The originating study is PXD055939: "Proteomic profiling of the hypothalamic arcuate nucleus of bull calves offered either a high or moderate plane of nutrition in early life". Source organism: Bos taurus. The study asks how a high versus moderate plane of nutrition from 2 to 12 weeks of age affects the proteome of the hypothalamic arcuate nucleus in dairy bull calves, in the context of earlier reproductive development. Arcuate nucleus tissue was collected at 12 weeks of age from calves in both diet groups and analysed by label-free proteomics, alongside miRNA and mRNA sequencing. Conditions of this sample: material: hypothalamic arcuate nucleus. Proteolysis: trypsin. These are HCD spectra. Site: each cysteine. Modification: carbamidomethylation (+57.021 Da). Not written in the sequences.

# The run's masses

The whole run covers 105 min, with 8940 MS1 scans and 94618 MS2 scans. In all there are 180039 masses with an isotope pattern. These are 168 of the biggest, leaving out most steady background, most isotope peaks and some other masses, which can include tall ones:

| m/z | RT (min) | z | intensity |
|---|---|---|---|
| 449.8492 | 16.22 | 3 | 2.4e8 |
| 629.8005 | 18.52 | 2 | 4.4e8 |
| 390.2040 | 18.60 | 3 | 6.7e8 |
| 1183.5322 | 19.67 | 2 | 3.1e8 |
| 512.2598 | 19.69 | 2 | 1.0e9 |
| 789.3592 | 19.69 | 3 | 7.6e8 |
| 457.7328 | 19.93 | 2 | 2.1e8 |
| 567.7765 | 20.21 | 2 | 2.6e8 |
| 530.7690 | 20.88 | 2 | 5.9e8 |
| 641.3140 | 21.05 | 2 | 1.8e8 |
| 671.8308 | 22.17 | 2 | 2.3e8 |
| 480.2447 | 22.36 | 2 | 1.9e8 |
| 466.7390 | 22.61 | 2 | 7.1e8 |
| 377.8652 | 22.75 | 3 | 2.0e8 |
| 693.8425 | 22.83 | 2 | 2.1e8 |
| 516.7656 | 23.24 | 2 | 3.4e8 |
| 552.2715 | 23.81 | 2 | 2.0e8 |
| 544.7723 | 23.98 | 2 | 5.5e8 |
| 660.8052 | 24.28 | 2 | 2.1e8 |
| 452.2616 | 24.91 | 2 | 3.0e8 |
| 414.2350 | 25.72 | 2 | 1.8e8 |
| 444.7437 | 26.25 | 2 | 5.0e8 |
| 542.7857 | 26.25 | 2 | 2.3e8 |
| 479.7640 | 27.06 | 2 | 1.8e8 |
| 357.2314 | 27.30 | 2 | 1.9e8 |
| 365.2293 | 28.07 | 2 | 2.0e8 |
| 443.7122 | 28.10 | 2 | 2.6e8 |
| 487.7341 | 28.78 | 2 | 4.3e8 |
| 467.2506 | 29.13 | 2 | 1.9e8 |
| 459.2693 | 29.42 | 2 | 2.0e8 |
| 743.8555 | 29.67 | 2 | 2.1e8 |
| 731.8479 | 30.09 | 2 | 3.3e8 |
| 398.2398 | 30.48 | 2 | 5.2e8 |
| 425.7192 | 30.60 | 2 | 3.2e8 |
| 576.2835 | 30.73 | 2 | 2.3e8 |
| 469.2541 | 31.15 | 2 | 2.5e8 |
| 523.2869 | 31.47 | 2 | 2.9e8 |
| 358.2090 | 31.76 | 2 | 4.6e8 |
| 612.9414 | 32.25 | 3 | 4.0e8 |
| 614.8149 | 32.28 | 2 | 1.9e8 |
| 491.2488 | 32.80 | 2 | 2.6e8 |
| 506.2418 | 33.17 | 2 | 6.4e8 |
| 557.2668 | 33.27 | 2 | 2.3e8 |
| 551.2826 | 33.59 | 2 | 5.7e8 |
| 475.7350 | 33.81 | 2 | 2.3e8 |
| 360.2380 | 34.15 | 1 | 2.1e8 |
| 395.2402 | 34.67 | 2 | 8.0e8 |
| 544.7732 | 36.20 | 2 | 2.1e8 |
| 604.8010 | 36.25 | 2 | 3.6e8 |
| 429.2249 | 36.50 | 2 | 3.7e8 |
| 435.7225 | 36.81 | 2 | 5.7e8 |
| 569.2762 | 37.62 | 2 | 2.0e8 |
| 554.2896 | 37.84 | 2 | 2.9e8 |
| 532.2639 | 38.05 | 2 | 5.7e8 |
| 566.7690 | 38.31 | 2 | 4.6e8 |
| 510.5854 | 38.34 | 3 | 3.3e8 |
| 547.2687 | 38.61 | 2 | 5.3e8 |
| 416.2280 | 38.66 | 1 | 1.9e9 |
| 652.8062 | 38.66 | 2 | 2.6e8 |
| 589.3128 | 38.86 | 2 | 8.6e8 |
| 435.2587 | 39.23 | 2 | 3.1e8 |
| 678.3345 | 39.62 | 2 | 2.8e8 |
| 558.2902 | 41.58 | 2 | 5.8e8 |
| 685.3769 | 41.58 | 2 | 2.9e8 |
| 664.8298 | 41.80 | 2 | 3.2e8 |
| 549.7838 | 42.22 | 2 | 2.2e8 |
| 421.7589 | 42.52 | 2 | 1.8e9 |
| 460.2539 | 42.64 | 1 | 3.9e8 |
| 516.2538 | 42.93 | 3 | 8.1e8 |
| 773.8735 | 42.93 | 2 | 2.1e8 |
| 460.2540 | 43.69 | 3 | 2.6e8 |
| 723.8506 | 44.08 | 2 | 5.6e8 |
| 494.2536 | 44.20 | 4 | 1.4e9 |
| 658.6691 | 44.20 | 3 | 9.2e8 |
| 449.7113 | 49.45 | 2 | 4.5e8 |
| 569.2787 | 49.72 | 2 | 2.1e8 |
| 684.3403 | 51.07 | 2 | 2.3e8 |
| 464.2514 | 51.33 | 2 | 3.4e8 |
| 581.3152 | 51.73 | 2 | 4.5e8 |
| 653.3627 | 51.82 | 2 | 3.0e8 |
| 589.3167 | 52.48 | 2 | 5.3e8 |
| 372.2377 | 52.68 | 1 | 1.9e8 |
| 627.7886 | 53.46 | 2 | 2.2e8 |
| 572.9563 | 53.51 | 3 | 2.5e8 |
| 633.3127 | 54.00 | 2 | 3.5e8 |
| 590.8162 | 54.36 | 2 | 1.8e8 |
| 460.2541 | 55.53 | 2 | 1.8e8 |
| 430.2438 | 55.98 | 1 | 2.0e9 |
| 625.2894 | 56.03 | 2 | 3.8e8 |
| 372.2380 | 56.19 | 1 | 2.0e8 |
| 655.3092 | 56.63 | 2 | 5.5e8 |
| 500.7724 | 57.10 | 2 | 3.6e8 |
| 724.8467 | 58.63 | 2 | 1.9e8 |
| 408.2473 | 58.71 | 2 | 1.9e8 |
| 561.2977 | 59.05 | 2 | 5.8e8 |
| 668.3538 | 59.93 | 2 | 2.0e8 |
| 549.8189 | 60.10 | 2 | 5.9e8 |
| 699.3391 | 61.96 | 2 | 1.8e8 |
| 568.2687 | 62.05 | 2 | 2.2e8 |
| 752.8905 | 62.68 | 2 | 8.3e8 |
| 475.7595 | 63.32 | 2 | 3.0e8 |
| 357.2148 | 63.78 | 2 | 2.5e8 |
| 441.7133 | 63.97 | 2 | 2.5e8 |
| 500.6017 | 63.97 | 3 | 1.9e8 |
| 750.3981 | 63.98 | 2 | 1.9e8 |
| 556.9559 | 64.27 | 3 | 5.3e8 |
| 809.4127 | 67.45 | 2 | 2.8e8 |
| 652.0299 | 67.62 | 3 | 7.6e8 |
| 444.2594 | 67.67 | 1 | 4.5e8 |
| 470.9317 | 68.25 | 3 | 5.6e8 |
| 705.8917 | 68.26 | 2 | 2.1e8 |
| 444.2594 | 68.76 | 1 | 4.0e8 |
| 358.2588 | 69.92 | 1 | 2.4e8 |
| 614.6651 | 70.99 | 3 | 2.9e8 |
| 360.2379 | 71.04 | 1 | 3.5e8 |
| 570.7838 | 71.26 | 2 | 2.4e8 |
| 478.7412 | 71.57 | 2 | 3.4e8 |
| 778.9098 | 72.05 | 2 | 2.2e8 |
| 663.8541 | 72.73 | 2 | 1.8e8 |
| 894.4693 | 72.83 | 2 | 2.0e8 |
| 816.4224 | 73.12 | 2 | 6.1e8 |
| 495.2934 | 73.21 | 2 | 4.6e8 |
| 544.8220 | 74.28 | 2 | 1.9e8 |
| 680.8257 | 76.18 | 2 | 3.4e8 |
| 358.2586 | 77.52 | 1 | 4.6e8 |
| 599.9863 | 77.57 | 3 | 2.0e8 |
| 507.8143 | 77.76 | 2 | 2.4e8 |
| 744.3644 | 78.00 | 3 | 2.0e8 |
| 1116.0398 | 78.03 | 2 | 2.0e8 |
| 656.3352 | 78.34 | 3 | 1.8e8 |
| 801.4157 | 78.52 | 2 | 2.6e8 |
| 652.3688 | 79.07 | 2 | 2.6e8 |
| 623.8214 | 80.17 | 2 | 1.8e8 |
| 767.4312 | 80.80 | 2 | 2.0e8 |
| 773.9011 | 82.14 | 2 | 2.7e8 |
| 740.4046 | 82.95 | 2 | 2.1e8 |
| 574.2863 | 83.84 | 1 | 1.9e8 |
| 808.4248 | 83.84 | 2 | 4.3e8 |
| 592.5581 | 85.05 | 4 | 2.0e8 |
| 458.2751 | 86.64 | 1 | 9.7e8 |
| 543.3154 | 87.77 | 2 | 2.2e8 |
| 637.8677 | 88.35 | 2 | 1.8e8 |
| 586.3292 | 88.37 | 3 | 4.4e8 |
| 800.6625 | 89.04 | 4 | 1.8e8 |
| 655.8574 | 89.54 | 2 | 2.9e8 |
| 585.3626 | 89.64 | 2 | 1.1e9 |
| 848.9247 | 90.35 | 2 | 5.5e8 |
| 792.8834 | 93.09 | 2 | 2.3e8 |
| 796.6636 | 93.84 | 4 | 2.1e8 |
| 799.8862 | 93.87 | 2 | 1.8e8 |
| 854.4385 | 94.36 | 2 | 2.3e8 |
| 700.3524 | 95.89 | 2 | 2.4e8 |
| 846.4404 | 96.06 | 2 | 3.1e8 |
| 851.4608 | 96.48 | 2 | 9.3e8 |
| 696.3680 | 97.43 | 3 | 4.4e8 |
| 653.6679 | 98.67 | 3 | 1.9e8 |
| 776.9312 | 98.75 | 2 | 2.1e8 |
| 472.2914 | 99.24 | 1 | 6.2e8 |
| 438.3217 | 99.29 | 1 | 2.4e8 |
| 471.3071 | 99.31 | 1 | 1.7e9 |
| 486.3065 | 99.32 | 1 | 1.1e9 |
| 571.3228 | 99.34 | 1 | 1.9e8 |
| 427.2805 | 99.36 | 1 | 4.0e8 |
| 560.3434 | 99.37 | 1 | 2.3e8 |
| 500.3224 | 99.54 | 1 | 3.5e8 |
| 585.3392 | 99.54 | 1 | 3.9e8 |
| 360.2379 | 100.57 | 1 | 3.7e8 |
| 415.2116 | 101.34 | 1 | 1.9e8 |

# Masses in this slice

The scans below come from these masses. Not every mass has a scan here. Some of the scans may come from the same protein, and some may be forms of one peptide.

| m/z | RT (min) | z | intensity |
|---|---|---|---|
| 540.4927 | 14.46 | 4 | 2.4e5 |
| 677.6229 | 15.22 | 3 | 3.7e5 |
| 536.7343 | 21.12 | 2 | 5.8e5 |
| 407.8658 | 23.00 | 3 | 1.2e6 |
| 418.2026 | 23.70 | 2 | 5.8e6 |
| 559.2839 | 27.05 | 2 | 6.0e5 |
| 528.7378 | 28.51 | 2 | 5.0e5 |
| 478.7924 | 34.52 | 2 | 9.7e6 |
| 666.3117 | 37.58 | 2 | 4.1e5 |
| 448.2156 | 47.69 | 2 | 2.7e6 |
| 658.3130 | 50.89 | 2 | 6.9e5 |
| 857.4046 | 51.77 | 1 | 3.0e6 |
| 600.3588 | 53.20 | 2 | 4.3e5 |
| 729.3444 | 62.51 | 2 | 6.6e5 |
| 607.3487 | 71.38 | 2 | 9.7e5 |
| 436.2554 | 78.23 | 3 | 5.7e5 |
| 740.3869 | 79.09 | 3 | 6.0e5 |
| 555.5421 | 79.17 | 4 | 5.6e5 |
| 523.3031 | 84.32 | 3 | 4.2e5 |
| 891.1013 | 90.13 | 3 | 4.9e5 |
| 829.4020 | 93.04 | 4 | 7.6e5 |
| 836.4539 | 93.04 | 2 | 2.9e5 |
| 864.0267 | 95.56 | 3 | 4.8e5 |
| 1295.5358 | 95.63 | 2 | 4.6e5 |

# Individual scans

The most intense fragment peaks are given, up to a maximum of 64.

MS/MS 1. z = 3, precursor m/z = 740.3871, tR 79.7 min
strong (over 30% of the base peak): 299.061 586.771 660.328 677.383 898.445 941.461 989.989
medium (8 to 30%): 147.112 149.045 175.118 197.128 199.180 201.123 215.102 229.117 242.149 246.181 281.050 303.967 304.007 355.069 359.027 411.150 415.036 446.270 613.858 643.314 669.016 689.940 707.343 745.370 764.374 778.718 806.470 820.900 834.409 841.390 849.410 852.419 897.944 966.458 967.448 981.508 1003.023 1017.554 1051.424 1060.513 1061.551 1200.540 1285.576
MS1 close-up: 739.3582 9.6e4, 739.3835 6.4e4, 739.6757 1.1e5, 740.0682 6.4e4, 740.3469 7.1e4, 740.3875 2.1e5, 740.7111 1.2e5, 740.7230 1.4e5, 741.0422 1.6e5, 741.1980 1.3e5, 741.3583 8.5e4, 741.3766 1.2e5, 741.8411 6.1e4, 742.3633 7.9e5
Candidate sequences: {"VDSGYRVHEELQNLGLYVK": 0.99}
What each peak is: 147.112: y1, 215.102: b2, 246.181: y2, 586.771: b10^2, 643.314: b11^2, 669.016: y17^3, 707.343: b12^2, 764.374: b13^2, 806.470: y7, 820.900: b14^2, 849.410: b15^2, 1003.023: y17^2

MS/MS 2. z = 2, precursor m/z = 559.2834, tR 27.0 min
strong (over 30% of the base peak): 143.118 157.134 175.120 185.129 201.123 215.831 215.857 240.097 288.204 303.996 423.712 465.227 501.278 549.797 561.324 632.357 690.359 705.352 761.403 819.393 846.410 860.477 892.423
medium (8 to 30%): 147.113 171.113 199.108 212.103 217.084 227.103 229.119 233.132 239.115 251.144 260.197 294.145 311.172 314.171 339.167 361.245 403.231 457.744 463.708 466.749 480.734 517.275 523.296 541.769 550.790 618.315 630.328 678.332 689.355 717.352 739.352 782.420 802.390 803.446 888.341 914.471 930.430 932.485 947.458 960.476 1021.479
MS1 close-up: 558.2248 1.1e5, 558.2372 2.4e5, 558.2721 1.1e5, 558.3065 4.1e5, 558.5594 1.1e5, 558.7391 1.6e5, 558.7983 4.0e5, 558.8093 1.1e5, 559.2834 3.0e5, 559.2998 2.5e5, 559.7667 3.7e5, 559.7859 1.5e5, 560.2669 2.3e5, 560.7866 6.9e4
Candidate sequences: {"GLQNSTNDLR": 0.99}
What each peak is: 143.118: a2, 171.113: b2, 175.120: y1, 288.204: y2, 403.231: y3, 465.227: y8-H2O^2, 517.275: y4, 618.315: y5, 705.352: y6, 819.393: y7, 930.430: y8-NH3, 947.458: y8

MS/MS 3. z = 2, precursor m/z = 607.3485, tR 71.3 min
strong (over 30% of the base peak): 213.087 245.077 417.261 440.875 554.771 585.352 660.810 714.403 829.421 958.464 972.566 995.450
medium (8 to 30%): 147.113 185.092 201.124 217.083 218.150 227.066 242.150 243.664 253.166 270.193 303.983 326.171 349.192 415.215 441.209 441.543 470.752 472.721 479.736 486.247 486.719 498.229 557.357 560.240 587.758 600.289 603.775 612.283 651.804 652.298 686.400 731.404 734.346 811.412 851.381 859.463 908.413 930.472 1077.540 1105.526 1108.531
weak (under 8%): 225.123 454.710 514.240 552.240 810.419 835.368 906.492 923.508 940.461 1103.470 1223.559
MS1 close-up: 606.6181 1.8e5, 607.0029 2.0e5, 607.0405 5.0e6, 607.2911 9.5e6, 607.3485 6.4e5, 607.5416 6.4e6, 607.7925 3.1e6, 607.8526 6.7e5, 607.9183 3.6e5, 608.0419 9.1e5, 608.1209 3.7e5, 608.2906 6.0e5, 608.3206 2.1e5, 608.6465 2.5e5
Candidate sequences: {"LQLQNLESLR": 0.90}
What each peak is: 225.123: b2-NH3, 242.150: b2, 731.404: y6, 859.463: y7, 972.566: y8
Looks chimeric with: LRFPAEDEFPDLSGHNNHMAK (4+), giving 147.113: y1, 218.150: y2, 270.193: b2, 349.192: y3, 417.261: b3, 486.247: y4, 585.352: b5, 600.289: y5, 829.421: b7, 908.413: y8, 958.464: b8, 995.450: y9, 1105.526: b9, 1108.531: y10, 1223.559: y11

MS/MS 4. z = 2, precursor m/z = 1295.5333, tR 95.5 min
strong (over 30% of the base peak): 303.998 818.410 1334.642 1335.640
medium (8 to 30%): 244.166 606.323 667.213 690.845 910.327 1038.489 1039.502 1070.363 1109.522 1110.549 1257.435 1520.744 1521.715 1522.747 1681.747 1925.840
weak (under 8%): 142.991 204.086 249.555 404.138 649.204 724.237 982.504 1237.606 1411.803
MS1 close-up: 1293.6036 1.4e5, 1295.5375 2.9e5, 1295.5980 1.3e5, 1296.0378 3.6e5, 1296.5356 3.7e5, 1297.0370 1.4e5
Candidate sequences: {"DGSDYEGWCWPGAAGYPDFTNPK": 0.99}
What each peak is: 244.166: y2, 404.138: int. GWC, 606.323: y5, 649.204: b6-H2O, 667.213: b6, 724.237: b7, 818.410: y7, 910.327: b8, 1038.489: y9, 1070.363: b9, 1109.522: y10, 1237.606: y12, 1334.642: y13, 1335.640: y13 M+1, 1520.744: y14

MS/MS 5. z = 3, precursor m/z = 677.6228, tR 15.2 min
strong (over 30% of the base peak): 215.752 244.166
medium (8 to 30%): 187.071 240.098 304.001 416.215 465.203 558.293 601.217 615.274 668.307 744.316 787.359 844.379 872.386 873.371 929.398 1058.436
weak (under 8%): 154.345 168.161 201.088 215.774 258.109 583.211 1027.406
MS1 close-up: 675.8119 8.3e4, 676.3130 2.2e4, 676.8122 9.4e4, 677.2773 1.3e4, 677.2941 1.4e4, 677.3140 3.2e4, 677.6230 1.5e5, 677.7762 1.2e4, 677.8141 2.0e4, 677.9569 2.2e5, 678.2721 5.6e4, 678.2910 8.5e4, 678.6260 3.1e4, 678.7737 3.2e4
Candidate sequences: {"AREEEEQGEEGGDGAAGDPK": 0.99}
What each peak is: 187.071: int. GE, 240.098: int. EQ-H2O, 244.166: y2, 258.109: int. EQ, 416.215: y4, 465.203: b8^2, 558.293: y6, 615.274: b5, 744.316: b6, 787.359: y9, 844.379: y10, 929.398: b8, 1058.436: b9

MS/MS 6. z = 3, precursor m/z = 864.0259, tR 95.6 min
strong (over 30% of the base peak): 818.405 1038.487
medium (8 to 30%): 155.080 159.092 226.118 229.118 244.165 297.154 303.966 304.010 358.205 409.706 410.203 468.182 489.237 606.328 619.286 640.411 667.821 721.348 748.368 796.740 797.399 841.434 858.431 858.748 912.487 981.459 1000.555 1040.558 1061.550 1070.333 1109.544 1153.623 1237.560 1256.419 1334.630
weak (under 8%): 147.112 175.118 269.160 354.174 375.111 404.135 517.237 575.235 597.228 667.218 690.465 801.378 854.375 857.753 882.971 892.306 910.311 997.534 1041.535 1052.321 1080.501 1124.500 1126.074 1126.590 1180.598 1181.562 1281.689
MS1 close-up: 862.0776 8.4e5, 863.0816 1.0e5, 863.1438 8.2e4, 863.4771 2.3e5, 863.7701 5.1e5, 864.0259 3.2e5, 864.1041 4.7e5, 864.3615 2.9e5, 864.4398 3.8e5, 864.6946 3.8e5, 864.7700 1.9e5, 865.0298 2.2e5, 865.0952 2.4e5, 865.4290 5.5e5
The same neutral mass as scan 4, at another charge and at about the same time. Recurring here: that scan's b6, b8, y2, y5, y7, y9, y10 and y13.
Candidate sequences: {"DGSDYEGWCWPGAAGYPDFTNPK": 0.99}
What each peak is: 147.112: y1, 155.080: int. PG, 159.092: immonium W, 226.118: int. PGA, 244.165: y2, 297.154: int. PGAA, 354.174: int. PGAAG, 358.205: y3, 375.111: b4, 404.135: int. GWC, 409.706: y7^2, 517.237: int. PGAAGY, 606.328: y5, 619.286: y12^2, 667.218: b6, 667.821: y13^2, 721.348: y6, 801.378: y7-NH3, 818.405: y7, 892.306: b8-H2O, 910.311: b8, 981.459: y8, 1038.487: y9, 1052.321: b9-H2O, 1070.333: b9, 1109.544: y10, 1237.560: y12, 1256.419: b10, 1334.630: y13
Looks chimeric with: SNHEEEVADLLAQIQASHITVER (3+), giving 175.118: y1, 468.182: b4, 597.228: b5, 912.487: y8, 1153.623: y10, 1281.689: y11

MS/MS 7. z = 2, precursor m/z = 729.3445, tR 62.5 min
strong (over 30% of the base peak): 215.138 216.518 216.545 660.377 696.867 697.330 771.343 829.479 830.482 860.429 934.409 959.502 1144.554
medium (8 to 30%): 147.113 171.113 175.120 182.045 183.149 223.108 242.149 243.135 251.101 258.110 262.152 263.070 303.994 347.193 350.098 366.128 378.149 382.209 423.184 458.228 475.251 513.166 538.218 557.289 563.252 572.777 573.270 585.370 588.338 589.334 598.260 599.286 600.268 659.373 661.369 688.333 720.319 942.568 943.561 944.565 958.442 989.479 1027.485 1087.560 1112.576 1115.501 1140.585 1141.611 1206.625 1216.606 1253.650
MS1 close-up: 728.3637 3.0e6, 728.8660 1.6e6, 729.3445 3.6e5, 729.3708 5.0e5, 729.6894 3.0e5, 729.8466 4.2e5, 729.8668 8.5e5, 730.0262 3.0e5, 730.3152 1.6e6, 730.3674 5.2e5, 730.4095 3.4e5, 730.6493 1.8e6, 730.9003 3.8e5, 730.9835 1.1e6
Candidate sequences: {"AAGGGPLYGDGYGFR": 0.90}
What each peak is: 175.120: y1, 572.777: y10^2, 771.343: y7, 934.409: y8, 1144.554: y10
Looks chimeric with: YSDM(+15.99)IVAAIQAEK (2+), giving 147.113: y1, 251.101: b2, 347.193: y3, 366.128: b3, 475.251: y4, 513.166: b4, 588.338: y5, 659.373: y6, 829.479: y8, 942.568: y9

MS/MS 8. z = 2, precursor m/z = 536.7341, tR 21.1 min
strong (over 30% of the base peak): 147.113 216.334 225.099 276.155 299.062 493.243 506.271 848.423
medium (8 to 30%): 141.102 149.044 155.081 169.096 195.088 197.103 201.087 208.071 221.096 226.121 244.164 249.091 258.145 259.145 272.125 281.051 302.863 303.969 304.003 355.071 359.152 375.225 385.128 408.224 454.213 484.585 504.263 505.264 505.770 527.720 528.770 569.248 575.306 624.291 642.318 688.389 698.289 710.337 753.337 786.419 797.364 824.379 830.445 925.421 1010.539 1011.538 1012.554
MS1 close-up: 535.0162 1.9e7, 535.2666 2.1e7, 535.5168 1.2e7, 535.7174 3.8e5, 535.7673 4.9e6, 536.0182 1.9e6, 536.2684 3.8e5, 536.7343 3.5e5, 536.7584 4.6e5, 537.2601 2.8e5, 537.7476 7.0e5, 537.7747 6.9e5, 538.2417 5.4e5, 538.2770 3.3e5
Candidate sequences: {"M(+15.99)TAETDFNK": 0.99}
What each peak is: 147.113: y1, 221.096: a2, 249.091: b2, 408.224: y3, 454.213: y8-H2O^2, 753.337: y6, 824.379: y7, 925.421: y8
Looks chimeric with: SHCIAEVEK (2+), giving 225.099: b2, 276.155: y2, 375.225: y3, 385.128: b3, 504.263: y4, 569.248: b5, 575.306: y5, 688.389: y6, 698.289: b6, 797.364: b7, 848.423: y7

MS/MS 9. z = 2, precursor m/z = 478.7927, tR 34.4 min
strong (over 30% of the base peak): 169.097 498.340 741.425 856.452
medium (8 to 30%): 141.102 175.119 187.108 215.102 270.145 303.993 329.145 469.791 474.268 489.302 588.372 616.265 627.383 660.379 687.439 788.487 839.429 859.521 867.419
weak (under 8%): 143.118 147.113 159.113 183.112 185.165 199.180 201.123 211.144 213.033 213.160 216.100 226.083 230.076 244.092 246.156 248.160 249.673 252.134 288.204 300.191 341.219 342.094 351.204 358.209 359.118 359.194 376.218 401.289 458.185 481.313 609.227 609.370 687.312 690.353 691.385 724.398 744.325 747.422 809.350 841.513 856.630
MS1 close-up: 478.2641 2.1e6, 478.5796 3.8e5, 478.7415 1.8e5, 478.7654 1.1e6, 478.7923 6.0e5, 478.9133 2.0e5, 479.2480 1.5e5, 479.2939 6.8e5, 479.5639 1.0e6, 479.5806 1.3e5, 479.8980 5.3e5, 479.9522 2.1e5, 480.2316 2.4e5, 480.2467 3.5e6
Candidate sequences: {"PATVVLQTK": 0.99}
What each peak is: 141.102: a2, 147.113: y1, 169.097: b2, 248.160: y2, 252.134: b3-H2O, 270.145: b3, 300.191: int. TVV, 341.219: int. VLQ, 351.204: b4-H2O, 358.209: y3-H2O, 359.194: y3-NH3, 376.218: y3, 469.791: precursor-H2O^2, 489.302: y4, 588.372: y5, 687.439: y6, 788.487: y7, 841.513: y8-H2O, 859.521: y8

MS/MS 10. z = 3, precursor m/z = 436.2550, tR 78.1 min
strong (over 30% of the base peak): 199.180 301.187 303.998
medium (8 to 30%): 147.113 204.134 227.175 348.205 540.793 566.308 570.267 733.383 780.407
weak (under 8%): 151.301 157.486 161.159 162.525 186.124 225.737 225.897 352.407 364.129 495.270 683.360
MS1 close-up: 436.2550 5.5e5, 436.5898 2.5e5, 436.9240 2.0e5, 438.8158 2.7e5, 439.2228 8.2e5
Candidate sequences: {"LLPLHFAVDPGK": 0.75}
What each peak is: 147.113: y1, 186.124: y2-H2O, 199.180: a2, 204.134: y2, 227.175: b2, 301.187: y3, 348.205: int. PLH, 495.270: int. PLHF, 540.793: y10^2, 566.308: int. PLHFA, 733.383: y7

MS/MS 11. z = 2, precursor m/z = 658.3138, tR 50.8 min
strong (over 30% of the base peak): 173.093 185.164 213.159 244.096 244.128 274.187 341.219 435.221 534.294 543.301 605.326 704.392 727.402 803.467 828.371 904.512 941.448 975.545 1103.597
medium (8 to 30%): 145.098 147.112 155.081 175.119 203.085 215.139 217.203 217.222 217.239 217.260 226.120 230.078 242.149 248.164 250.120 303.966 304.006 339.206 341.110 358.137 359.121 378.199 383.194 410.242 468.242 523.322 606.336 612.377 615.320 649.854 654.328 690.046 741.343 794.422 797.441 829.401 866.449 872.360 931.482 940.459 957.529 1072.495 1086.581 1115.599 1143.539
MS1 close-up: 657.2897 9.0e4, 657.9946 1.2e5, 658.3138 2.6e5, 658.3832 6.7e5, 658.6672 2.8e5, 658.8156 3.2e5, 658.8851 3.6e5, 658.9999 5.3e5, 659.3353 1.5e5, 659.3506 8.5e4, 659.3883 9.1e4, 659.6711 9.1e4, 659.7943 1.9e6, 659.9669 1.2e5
Candidate sequences: {"TAAMLSSADSFSK": 0.99}
What each peak is: 145.098: a2, 147.112: y1, 155.081: b2-H2O, 173.093: b2, 226.120: b3-H2O, 244.128: b3, 468.242: y4, 741.343: y7, 828.371: y8, 941.448: y9, 1072.495: y10, 1143.539: y11
Looks chimeric with: VLQATVVAVGSGSK (2+), giving 213.159: b2, 341.219: b3, 378.199: y4, 435.221: y5, 605.326: y7, 704.392: y8, 904.512: y10, 975.545: y11, 1103.597: y12

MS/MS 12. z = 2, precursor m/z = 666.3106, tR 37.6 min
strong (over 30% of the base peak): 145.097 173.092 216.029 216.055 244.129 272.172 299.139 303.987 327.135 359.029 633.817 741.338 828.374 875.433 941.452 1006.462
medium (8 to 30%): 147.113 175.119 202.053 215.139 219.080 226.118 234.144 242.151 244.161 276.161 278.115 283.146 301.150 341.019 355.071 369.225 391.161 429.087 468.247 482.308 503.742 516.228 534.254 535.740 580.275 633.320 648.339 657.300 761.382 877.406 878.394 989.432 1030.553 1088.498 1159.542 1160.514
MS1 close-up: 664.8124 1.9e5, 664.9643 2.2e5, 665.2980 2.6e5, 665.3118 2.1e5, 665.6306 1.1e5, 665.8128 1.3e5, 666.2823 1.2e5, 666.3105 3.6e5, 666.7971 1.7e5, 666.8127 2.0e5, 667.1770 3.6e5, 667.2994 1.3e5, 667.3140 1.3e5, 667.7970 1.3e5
Against scan 11, the neutral mass is about 15.99 Da heavier. The peaks in common include that scan's b2, b3, y1, y4, y7, y8 and y9. Moved by the same mass: that scan's y10 to 1088.498, y11 to 1159.542.
Candidate sequences: {"TAAM(+15.99)LSSADSFSK": 0.99}
What each peak is: 145.097: a2, 147.113: y1, 173.092: b2, 226.118: b3-H2O, 234.144: y2, 244.129: b3, 391.161: b4, 468.247: y4, 535.740: y10-H2O^2, 580.275: y11^2, 657.300: precursor-H2O^2, 741.338: y7, 828.374: y8, 941.452: y9, 1088.498: y10, 1159.542: y11
Looks chimeric with: YYMNQVEETR (2+), giving 175.119: y1, 327.135: b2, 534.254: y4, 633.320: y5, 761.382: y6, 1006.462: y8

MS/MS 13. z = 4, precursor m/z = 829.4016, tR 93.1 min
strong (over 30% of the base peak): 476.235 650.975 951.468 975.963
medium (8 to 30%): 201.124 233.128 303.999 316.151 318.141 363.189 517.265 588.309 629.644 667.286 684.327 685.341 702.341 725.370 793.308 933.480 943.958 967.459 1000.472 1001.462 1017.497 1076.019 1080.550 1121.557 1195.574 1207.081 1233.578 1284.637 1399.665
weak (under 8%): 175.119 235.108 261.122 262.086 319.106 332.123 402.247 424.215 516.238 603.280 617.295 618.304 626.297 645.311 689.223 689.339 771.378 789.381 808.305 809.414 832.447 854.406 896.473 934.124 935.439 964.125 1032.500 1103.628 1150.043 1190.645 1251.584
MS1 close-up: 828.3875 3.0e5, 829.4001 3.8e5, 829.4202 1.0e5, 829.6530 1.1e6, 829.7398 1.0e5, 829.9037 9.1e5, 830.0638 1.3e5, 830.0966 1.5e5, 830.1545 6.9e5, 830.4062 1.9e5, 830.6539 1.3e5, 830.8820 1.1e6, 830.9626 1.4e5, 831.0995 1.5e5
Candidate sequences: {"PYGPTSVSLDFSLP(+15.99)GMEHVYGIPEHADNLR": 0.75, "PYGPTSVSLDFSLPGM(+15.99)EHVYGIPEHADNLR": 0.20}
These differ only in where the modification sits.
What each peak is (first sequence): 175.119: y1, 201.124: int. SL, 233.128: a2, 235.108: int. FS, 261.122: b2, 316.151: int. SLD, 318.141: b3, 363.189: y6^2, 402.247: y3, 476.235: y8^2, 516.238: b5, 517.265: y4, 588.309: y5, 603.280: b6, 650.975: y17^3, 667.286: int. P(+15.99)GMEHV, 684.327: b7-H2O, 702.341: b7, 725.370: y6, 771.378: b8-H2O, 789.381: b8, 854.406: y7, 951.468: y8, 967.459: y26^3, 975.963: y17^2, 1017.497: b10, 1032.500: y18^2, 1076.019: y19^2, 1121.557: y10, 1207.081: y21^2, 1233.578: b12-H2O, 1251.584: b12, 1284.637: y11, 1399.665: b26^2

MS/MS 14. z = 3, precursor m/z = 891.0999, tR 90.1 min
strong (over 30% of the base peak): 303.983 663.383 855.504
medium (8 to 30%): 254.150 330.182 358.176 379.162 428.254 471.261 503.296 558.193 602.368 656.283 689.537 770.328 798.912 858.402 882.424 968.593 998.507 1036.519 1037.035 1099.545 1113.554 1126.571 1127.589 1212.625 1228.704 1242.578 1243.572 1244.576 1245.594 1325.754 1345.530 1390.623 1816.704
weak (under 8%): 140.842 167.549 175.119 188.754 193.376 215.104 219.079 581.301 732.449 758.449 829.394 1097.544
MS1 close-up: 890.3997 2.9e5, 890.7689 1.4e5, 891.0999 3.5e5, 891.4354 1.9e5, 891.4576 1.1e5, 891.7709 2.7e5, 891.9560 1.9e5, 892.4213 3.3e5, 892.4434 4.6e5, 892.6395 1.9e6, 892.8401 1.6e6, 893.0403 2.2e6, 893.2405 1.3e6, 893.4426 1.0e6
Candidate sequences: {"GSVDGCPDNSLENPPYLPGVVGGTLR isolated at M+1": 0.90}
What each peak is: 175.119: y1, 215.104: int. VD, 254.150: int. PGV, 358.176: int. PPY, 428.254: y9^2, 471.261: int. PPYL, 503.296: y5, 558.193: b6-H2O, 602.368: y6, 656.283: int. PDNSLE, 663.383: y13^2, 758.449: y8, 855.504: y9, 968.593: y10, 1228.704: y12, 1325.754: y13, 1345.530: b13

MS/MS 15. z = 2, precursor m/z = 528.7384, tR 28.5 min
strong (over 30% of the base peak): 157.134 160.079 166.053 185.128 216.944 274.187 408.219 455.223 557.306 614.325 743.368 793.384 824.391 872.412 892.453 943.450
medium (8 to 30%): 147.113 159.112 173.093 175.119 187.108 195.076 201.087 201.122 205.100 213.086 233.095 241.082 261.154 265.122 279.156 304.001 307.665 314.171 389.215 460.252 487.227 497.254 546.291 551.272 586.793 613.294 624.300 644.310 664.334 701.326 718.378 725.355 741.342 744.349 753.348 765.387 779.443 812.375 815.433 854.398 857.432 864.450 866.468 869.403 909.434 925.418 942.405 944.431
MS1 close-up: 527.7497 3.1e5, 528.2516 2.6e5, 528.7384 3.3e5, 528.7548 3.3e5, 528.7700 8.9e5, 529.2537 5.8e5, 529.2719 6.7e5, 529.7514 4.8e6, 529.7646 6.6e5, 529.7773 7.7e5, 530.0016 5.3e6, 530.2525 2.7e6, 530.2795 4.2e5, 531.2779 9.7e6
Compared with scan 8, this peptide measures about 15.99 Da lighter. Recurring here: that scan's y1, y3, y6, y7 and y8. Shifted by that mass: scan 8's b2 to 233.095.
Candidate sequences: {"MTAETDFNK": 0.90}
What each peak is: 147.113: y1, 205.100: a2, 233.095: b2, 261.154: y2, 408.219: y3, 624.300: y5, 753.348: y6, 824.391: y7, 925.418: y8
Looks chimeric with: LAEEGPADVR (2+), giving 175.119: y1, 185.128: b2, 274.187: y2, 314.171: b3, 389.215: y3, 460.252: y4, 557.306: y5, 614.325: y6, 743.368: y7, 872.412: y8, 943.450: y9

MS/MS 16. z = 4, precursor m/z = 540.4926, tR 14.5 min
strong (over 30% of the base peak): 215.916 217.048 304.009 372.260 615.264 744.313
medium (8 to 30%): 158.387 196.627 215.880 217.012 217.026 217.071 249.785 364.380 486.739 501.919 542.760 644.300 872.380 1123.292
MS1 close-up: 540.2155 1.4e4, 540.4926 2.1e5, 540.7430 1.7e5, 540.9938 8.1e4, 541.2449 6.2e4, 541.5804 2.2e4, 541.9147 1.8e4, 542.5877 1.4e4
Compared with scan 5, this peptide measures about 128.09 Da heavier. The peaks in common include that scan's b5 and b6. Shifted by that mass: that scan's y2 to 372.260 (y3 here).
Candidate sequences: {"AREEEEQGEEGGDGAAGDPKK": 0.90}
What each peak is: 372.260: y3, 486.739: y11^2, 615.264: b5, 644.300: y14^2, 744.313: b6, 872.380: b7

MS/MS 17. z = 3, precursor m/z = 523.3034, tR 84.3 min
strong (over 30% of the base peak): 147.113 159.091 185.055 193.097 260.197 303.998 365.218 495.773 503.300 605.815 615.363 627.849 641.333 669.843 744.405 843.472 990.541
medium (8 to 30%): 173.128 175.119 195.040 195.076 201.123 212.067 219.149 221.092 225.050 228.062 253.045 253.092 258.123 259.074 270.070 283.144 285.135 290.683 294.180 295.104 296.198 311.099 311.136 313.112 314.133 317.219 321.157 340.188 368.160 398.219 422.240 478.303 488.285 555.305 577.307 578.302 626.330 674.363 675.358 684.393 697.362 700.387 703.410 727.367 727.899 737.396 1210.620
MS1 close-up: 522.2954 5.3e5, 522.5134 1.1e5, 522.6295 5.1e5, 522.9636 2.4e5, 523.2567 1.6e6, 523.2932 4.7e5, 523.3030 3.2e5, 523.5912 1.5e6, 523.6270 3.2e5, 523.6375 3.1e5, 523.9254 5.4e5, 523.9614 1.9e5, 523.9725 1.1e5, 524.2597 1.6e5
Candidate sequences: {"LSLPTDLKPDLDIK": 0.90}
What each peak is: 147.113: y1, 173.128: a2, 201.123: b2, 260.197: y2, 296.198: b3-H2O, 627.849: y11^2, 684.393: y12^2, 700.387: y6
Looks chimeric with: LFHPLEQSIWAVK (3+), giving 317.219: y3, 398.219: b3, 503.300: y4, 703.410: y6, 737.396: b6

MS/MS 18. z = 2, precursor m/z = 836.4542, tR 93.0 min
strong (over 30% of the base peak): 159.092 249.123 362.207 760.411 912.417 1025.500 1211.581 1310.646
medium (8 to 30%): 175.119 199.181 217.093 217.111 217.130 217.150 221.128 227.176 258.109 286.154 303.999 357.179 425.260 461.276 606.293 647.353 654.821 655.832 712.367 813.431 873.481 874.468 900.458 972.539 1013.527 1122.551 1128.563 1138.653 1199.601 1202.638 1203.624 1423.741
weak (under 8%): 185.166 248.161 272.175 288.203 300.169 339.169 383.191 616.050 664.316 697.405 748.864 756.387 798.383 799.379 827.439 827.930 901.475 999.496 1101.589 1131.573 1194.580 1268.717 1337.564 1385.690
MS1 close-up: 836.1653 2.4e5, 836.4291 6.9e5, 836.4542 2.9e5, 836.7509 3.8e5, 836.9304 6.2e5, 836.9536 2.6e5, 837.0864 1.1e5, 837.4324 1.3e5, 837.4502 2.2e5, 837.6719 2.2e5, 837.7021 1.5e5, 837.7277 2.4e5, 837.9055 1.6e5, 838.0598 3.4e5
Candidate sequences: {"QEVITEVIPM(+15.99)LEVR": 0.90}
What each peak is: 175.119: y1, 258.109: b2, 339.169: b3-H2O, 357.179: b3, 760.411: y6, 827.439: precursor-H2O^2, 827.930: precursor-NH3^2, 873.481: y7, 972.539: y8, 1101.589: y9, 1202.638: y10
Looks chimeric with: TFLVWINEEDHLR (2+), giving 249.123: b2, 288.203: y2, 362.207: b3, 425.260: y3, 461.276: b4, 647.353: b5, 912.417: y7, 1025.500: y8, 1211.581: y9, 1310.646: y10

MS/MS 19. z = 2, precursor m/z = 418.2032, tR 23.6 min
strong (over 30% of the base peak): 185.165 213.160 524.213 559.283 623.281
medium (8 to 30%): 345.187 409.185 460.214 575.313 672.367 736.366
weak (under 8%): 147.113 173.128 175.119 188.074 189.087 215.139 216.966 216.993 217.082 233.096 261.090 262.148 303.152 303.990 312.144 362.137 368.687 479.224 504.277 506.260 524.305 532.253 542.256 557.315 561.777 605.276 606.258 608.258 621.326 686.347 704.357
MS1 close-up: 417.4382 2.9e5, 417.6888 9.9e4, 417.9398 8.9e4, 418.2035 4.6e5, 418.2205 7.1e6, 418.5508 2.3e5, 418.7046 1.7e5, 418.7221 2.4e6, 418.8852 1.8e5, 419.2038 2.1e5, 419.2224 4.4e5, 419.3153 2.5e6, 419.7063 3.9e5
Candidate sequences: {"MEASIER": 0.80, "MEEAVTR": 0.05}
Different peptides fit this precursor.
What each peak is (first sequence): 175.119: y1, 233.096: a2, 261.090: b2, 504.277: y4, 575.313: y5, 686.347: y6-H2O, 704.357: y6

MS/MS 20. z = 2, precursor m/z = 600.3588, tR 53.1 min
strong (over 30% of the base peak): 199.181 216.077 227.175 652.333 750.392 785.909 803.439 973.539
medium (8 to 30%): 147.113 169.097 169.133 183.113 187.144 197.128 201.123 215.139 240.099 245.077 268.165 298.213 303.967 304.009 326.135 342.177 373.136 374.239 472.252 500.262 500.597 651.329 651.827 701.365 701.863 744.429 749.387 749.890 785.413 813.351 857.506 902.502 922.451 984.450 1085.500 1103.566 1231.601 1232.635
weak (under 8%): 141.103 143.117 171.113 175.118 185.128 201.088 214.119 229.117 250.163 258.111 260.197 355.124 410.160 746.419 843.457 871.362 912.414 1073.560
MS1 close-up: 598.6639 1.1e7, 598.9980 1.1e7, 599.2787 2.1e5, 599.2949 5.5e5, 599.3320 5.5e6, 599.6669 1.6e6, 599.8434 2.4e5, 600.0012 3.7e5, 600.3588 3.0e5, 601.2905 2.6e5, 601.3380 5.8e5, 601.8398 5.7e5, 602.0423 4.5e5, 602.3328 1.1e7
Candidate sequences: {"ILAVGTQTGALR": 0.80}
What each peak is: 175.118: y1, 199.181: a2, 227.175: b2, 298.213: b3, 746.419: y7, 785.413: y8-H2O, 803.439: y8, 902.502: y9, 973.539: y10

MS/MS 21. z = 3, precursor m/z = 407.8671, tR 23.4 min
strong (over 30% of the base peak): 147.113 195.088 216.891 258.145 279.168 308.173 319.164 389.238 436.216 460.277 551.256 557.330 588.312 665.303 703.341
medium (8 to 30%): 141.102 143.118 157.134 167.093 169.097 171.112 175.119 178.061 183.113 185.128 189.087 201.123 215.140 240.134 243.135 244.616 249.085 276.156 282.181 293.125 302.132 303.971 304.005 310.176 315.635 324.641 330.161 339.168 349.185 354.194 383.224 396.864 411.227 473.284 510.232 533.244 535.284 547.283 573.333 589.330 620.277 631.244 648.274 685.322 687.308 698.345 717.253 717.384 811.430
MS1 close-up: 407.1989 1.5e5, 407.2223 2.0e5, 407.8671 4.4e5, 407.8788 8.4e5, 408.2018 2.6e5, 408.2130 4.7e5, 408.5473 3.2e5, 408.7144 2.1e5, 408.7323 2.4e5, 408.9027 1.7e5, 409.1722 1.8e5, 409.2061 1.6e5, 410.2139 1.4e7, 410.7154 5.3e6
Candidate sequences: {"SEGHLYVSSSR": 0.90}
What each peak is: 175.119: y1, 189.087: a2, 349.185: y3, 436.216: y4, 535.284: y5, 687.308: b6, 698.345: y6, 811.430: y7
Looks chimeric with: GHLENNPALEK (3+), giving 147.113: y1, 195.088: b2, 276.156: y2, 308.173: b3, 389.238: y3, 460.277: y4, 551.256: b5, 557.330: y5, 665.303: b6

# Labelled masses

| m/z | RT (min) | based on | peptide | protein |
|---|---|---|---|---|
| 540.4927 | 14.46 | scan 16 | AREEEEQGEEGGDGAAGDPKK | PDAP1 |
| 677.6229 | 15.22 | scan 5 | AREEEEQGEEGGDGAAGDPK | PDAP1 |
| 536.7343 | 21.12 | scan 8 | M(+15.99)TAETDFNK | SRCIN1 |
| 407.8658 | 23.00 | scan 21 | SEGHLYVSSSR | COA1 |
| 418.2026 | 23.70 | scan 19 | MEASIER (uncertain) | GNG12, if the peptide is right |
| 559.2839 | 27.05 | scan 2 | GLQNSTNDLR | SRCIN1 |
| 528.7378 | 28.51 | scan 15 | MTAETDFNK | SRCIN1 |
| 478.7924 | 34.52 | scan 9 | PATVVLQTK | GANAB |
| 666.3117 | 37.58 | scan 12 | TAAM(+15.99)LSSADSFSK | STXBP5 |
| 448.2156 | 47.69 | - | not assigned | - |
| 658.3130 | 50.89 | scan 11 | TAAMLSSADSFSK | STXBP5 |
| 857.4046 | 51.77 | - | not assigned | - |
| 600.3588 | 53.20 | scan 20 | ILAVGTQTGALR (uncertain) | STXBP5, if the peptide is right |
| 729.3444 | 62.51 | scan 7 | AAGGGPLYGDGYGFR | SRCIN1 |
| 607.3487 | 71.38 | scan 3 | LQLQNLESLR | SRCIN1 |
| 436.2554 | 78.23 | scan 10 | LLPLHFAVDPGK (uncertain) | OTUD7A, if the peptide is right |
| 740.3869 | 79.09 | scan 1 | VDSGYRVHEELQNLGLYVK | GANAB |
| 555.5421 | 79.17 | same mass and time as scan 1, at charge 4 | VDSGYRVHEELQNLGLYVK | GANAB |
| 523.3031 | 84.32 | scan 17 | LSLPTDLKPDLDIK | STXBP5 |
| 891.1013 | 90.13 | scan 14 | GSVDGCPDNSLENPPYLPGVVGGTLR isolated at M+1 | GAA |
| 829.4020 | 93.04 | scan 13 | PYGPTSVSLDFSLP(+15.99)GMEHVYGIPEHADNLR (site uncertain) | GANAB |
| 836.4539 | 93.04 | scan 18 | QEVITEVIPM(+15.99)LEVR | STXBP5 |
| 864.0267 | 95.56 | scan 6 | DGSDYEGWCWPGAAGYPDFTNPK | GANAB |
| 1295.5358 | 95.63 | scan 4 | DGSDYEGWCWPGAAGYPDFTNPK | GANAB |

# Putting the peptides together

- Scans 1, 4, 6, 9 and 13: 4 peptides of Neutral alpha-glucosidase AB (GANAB, F1N6Y1). These scans cover residues 260-289, 495-513, 516-538 and 922-930 of its 966 residues.
- Scans 2, 3, 7, 8 and 15: 4 peptides of SRC kinase signaling inhibitor 1 (SRCIN1, F1N6S8). These scans cover residues 524-538, 725-734, 743-752 and 917-925 of its 1225 residues.
- Scans 5 and 16: 2 peptides of PDGFA associated protein 1 (PDAP1, A0AAA9TKV8). These scans cover residues 156-176 of its 304 residues.
- Scans 11, 12, 17 and 18: 3 peptides of Syntaxin-binding protein 5 (STXBP5, E1BNK4). These scans cover residues 534-547, 758-771 and 1122-1134 of its 1151 residues. Scan 20 may belong here too.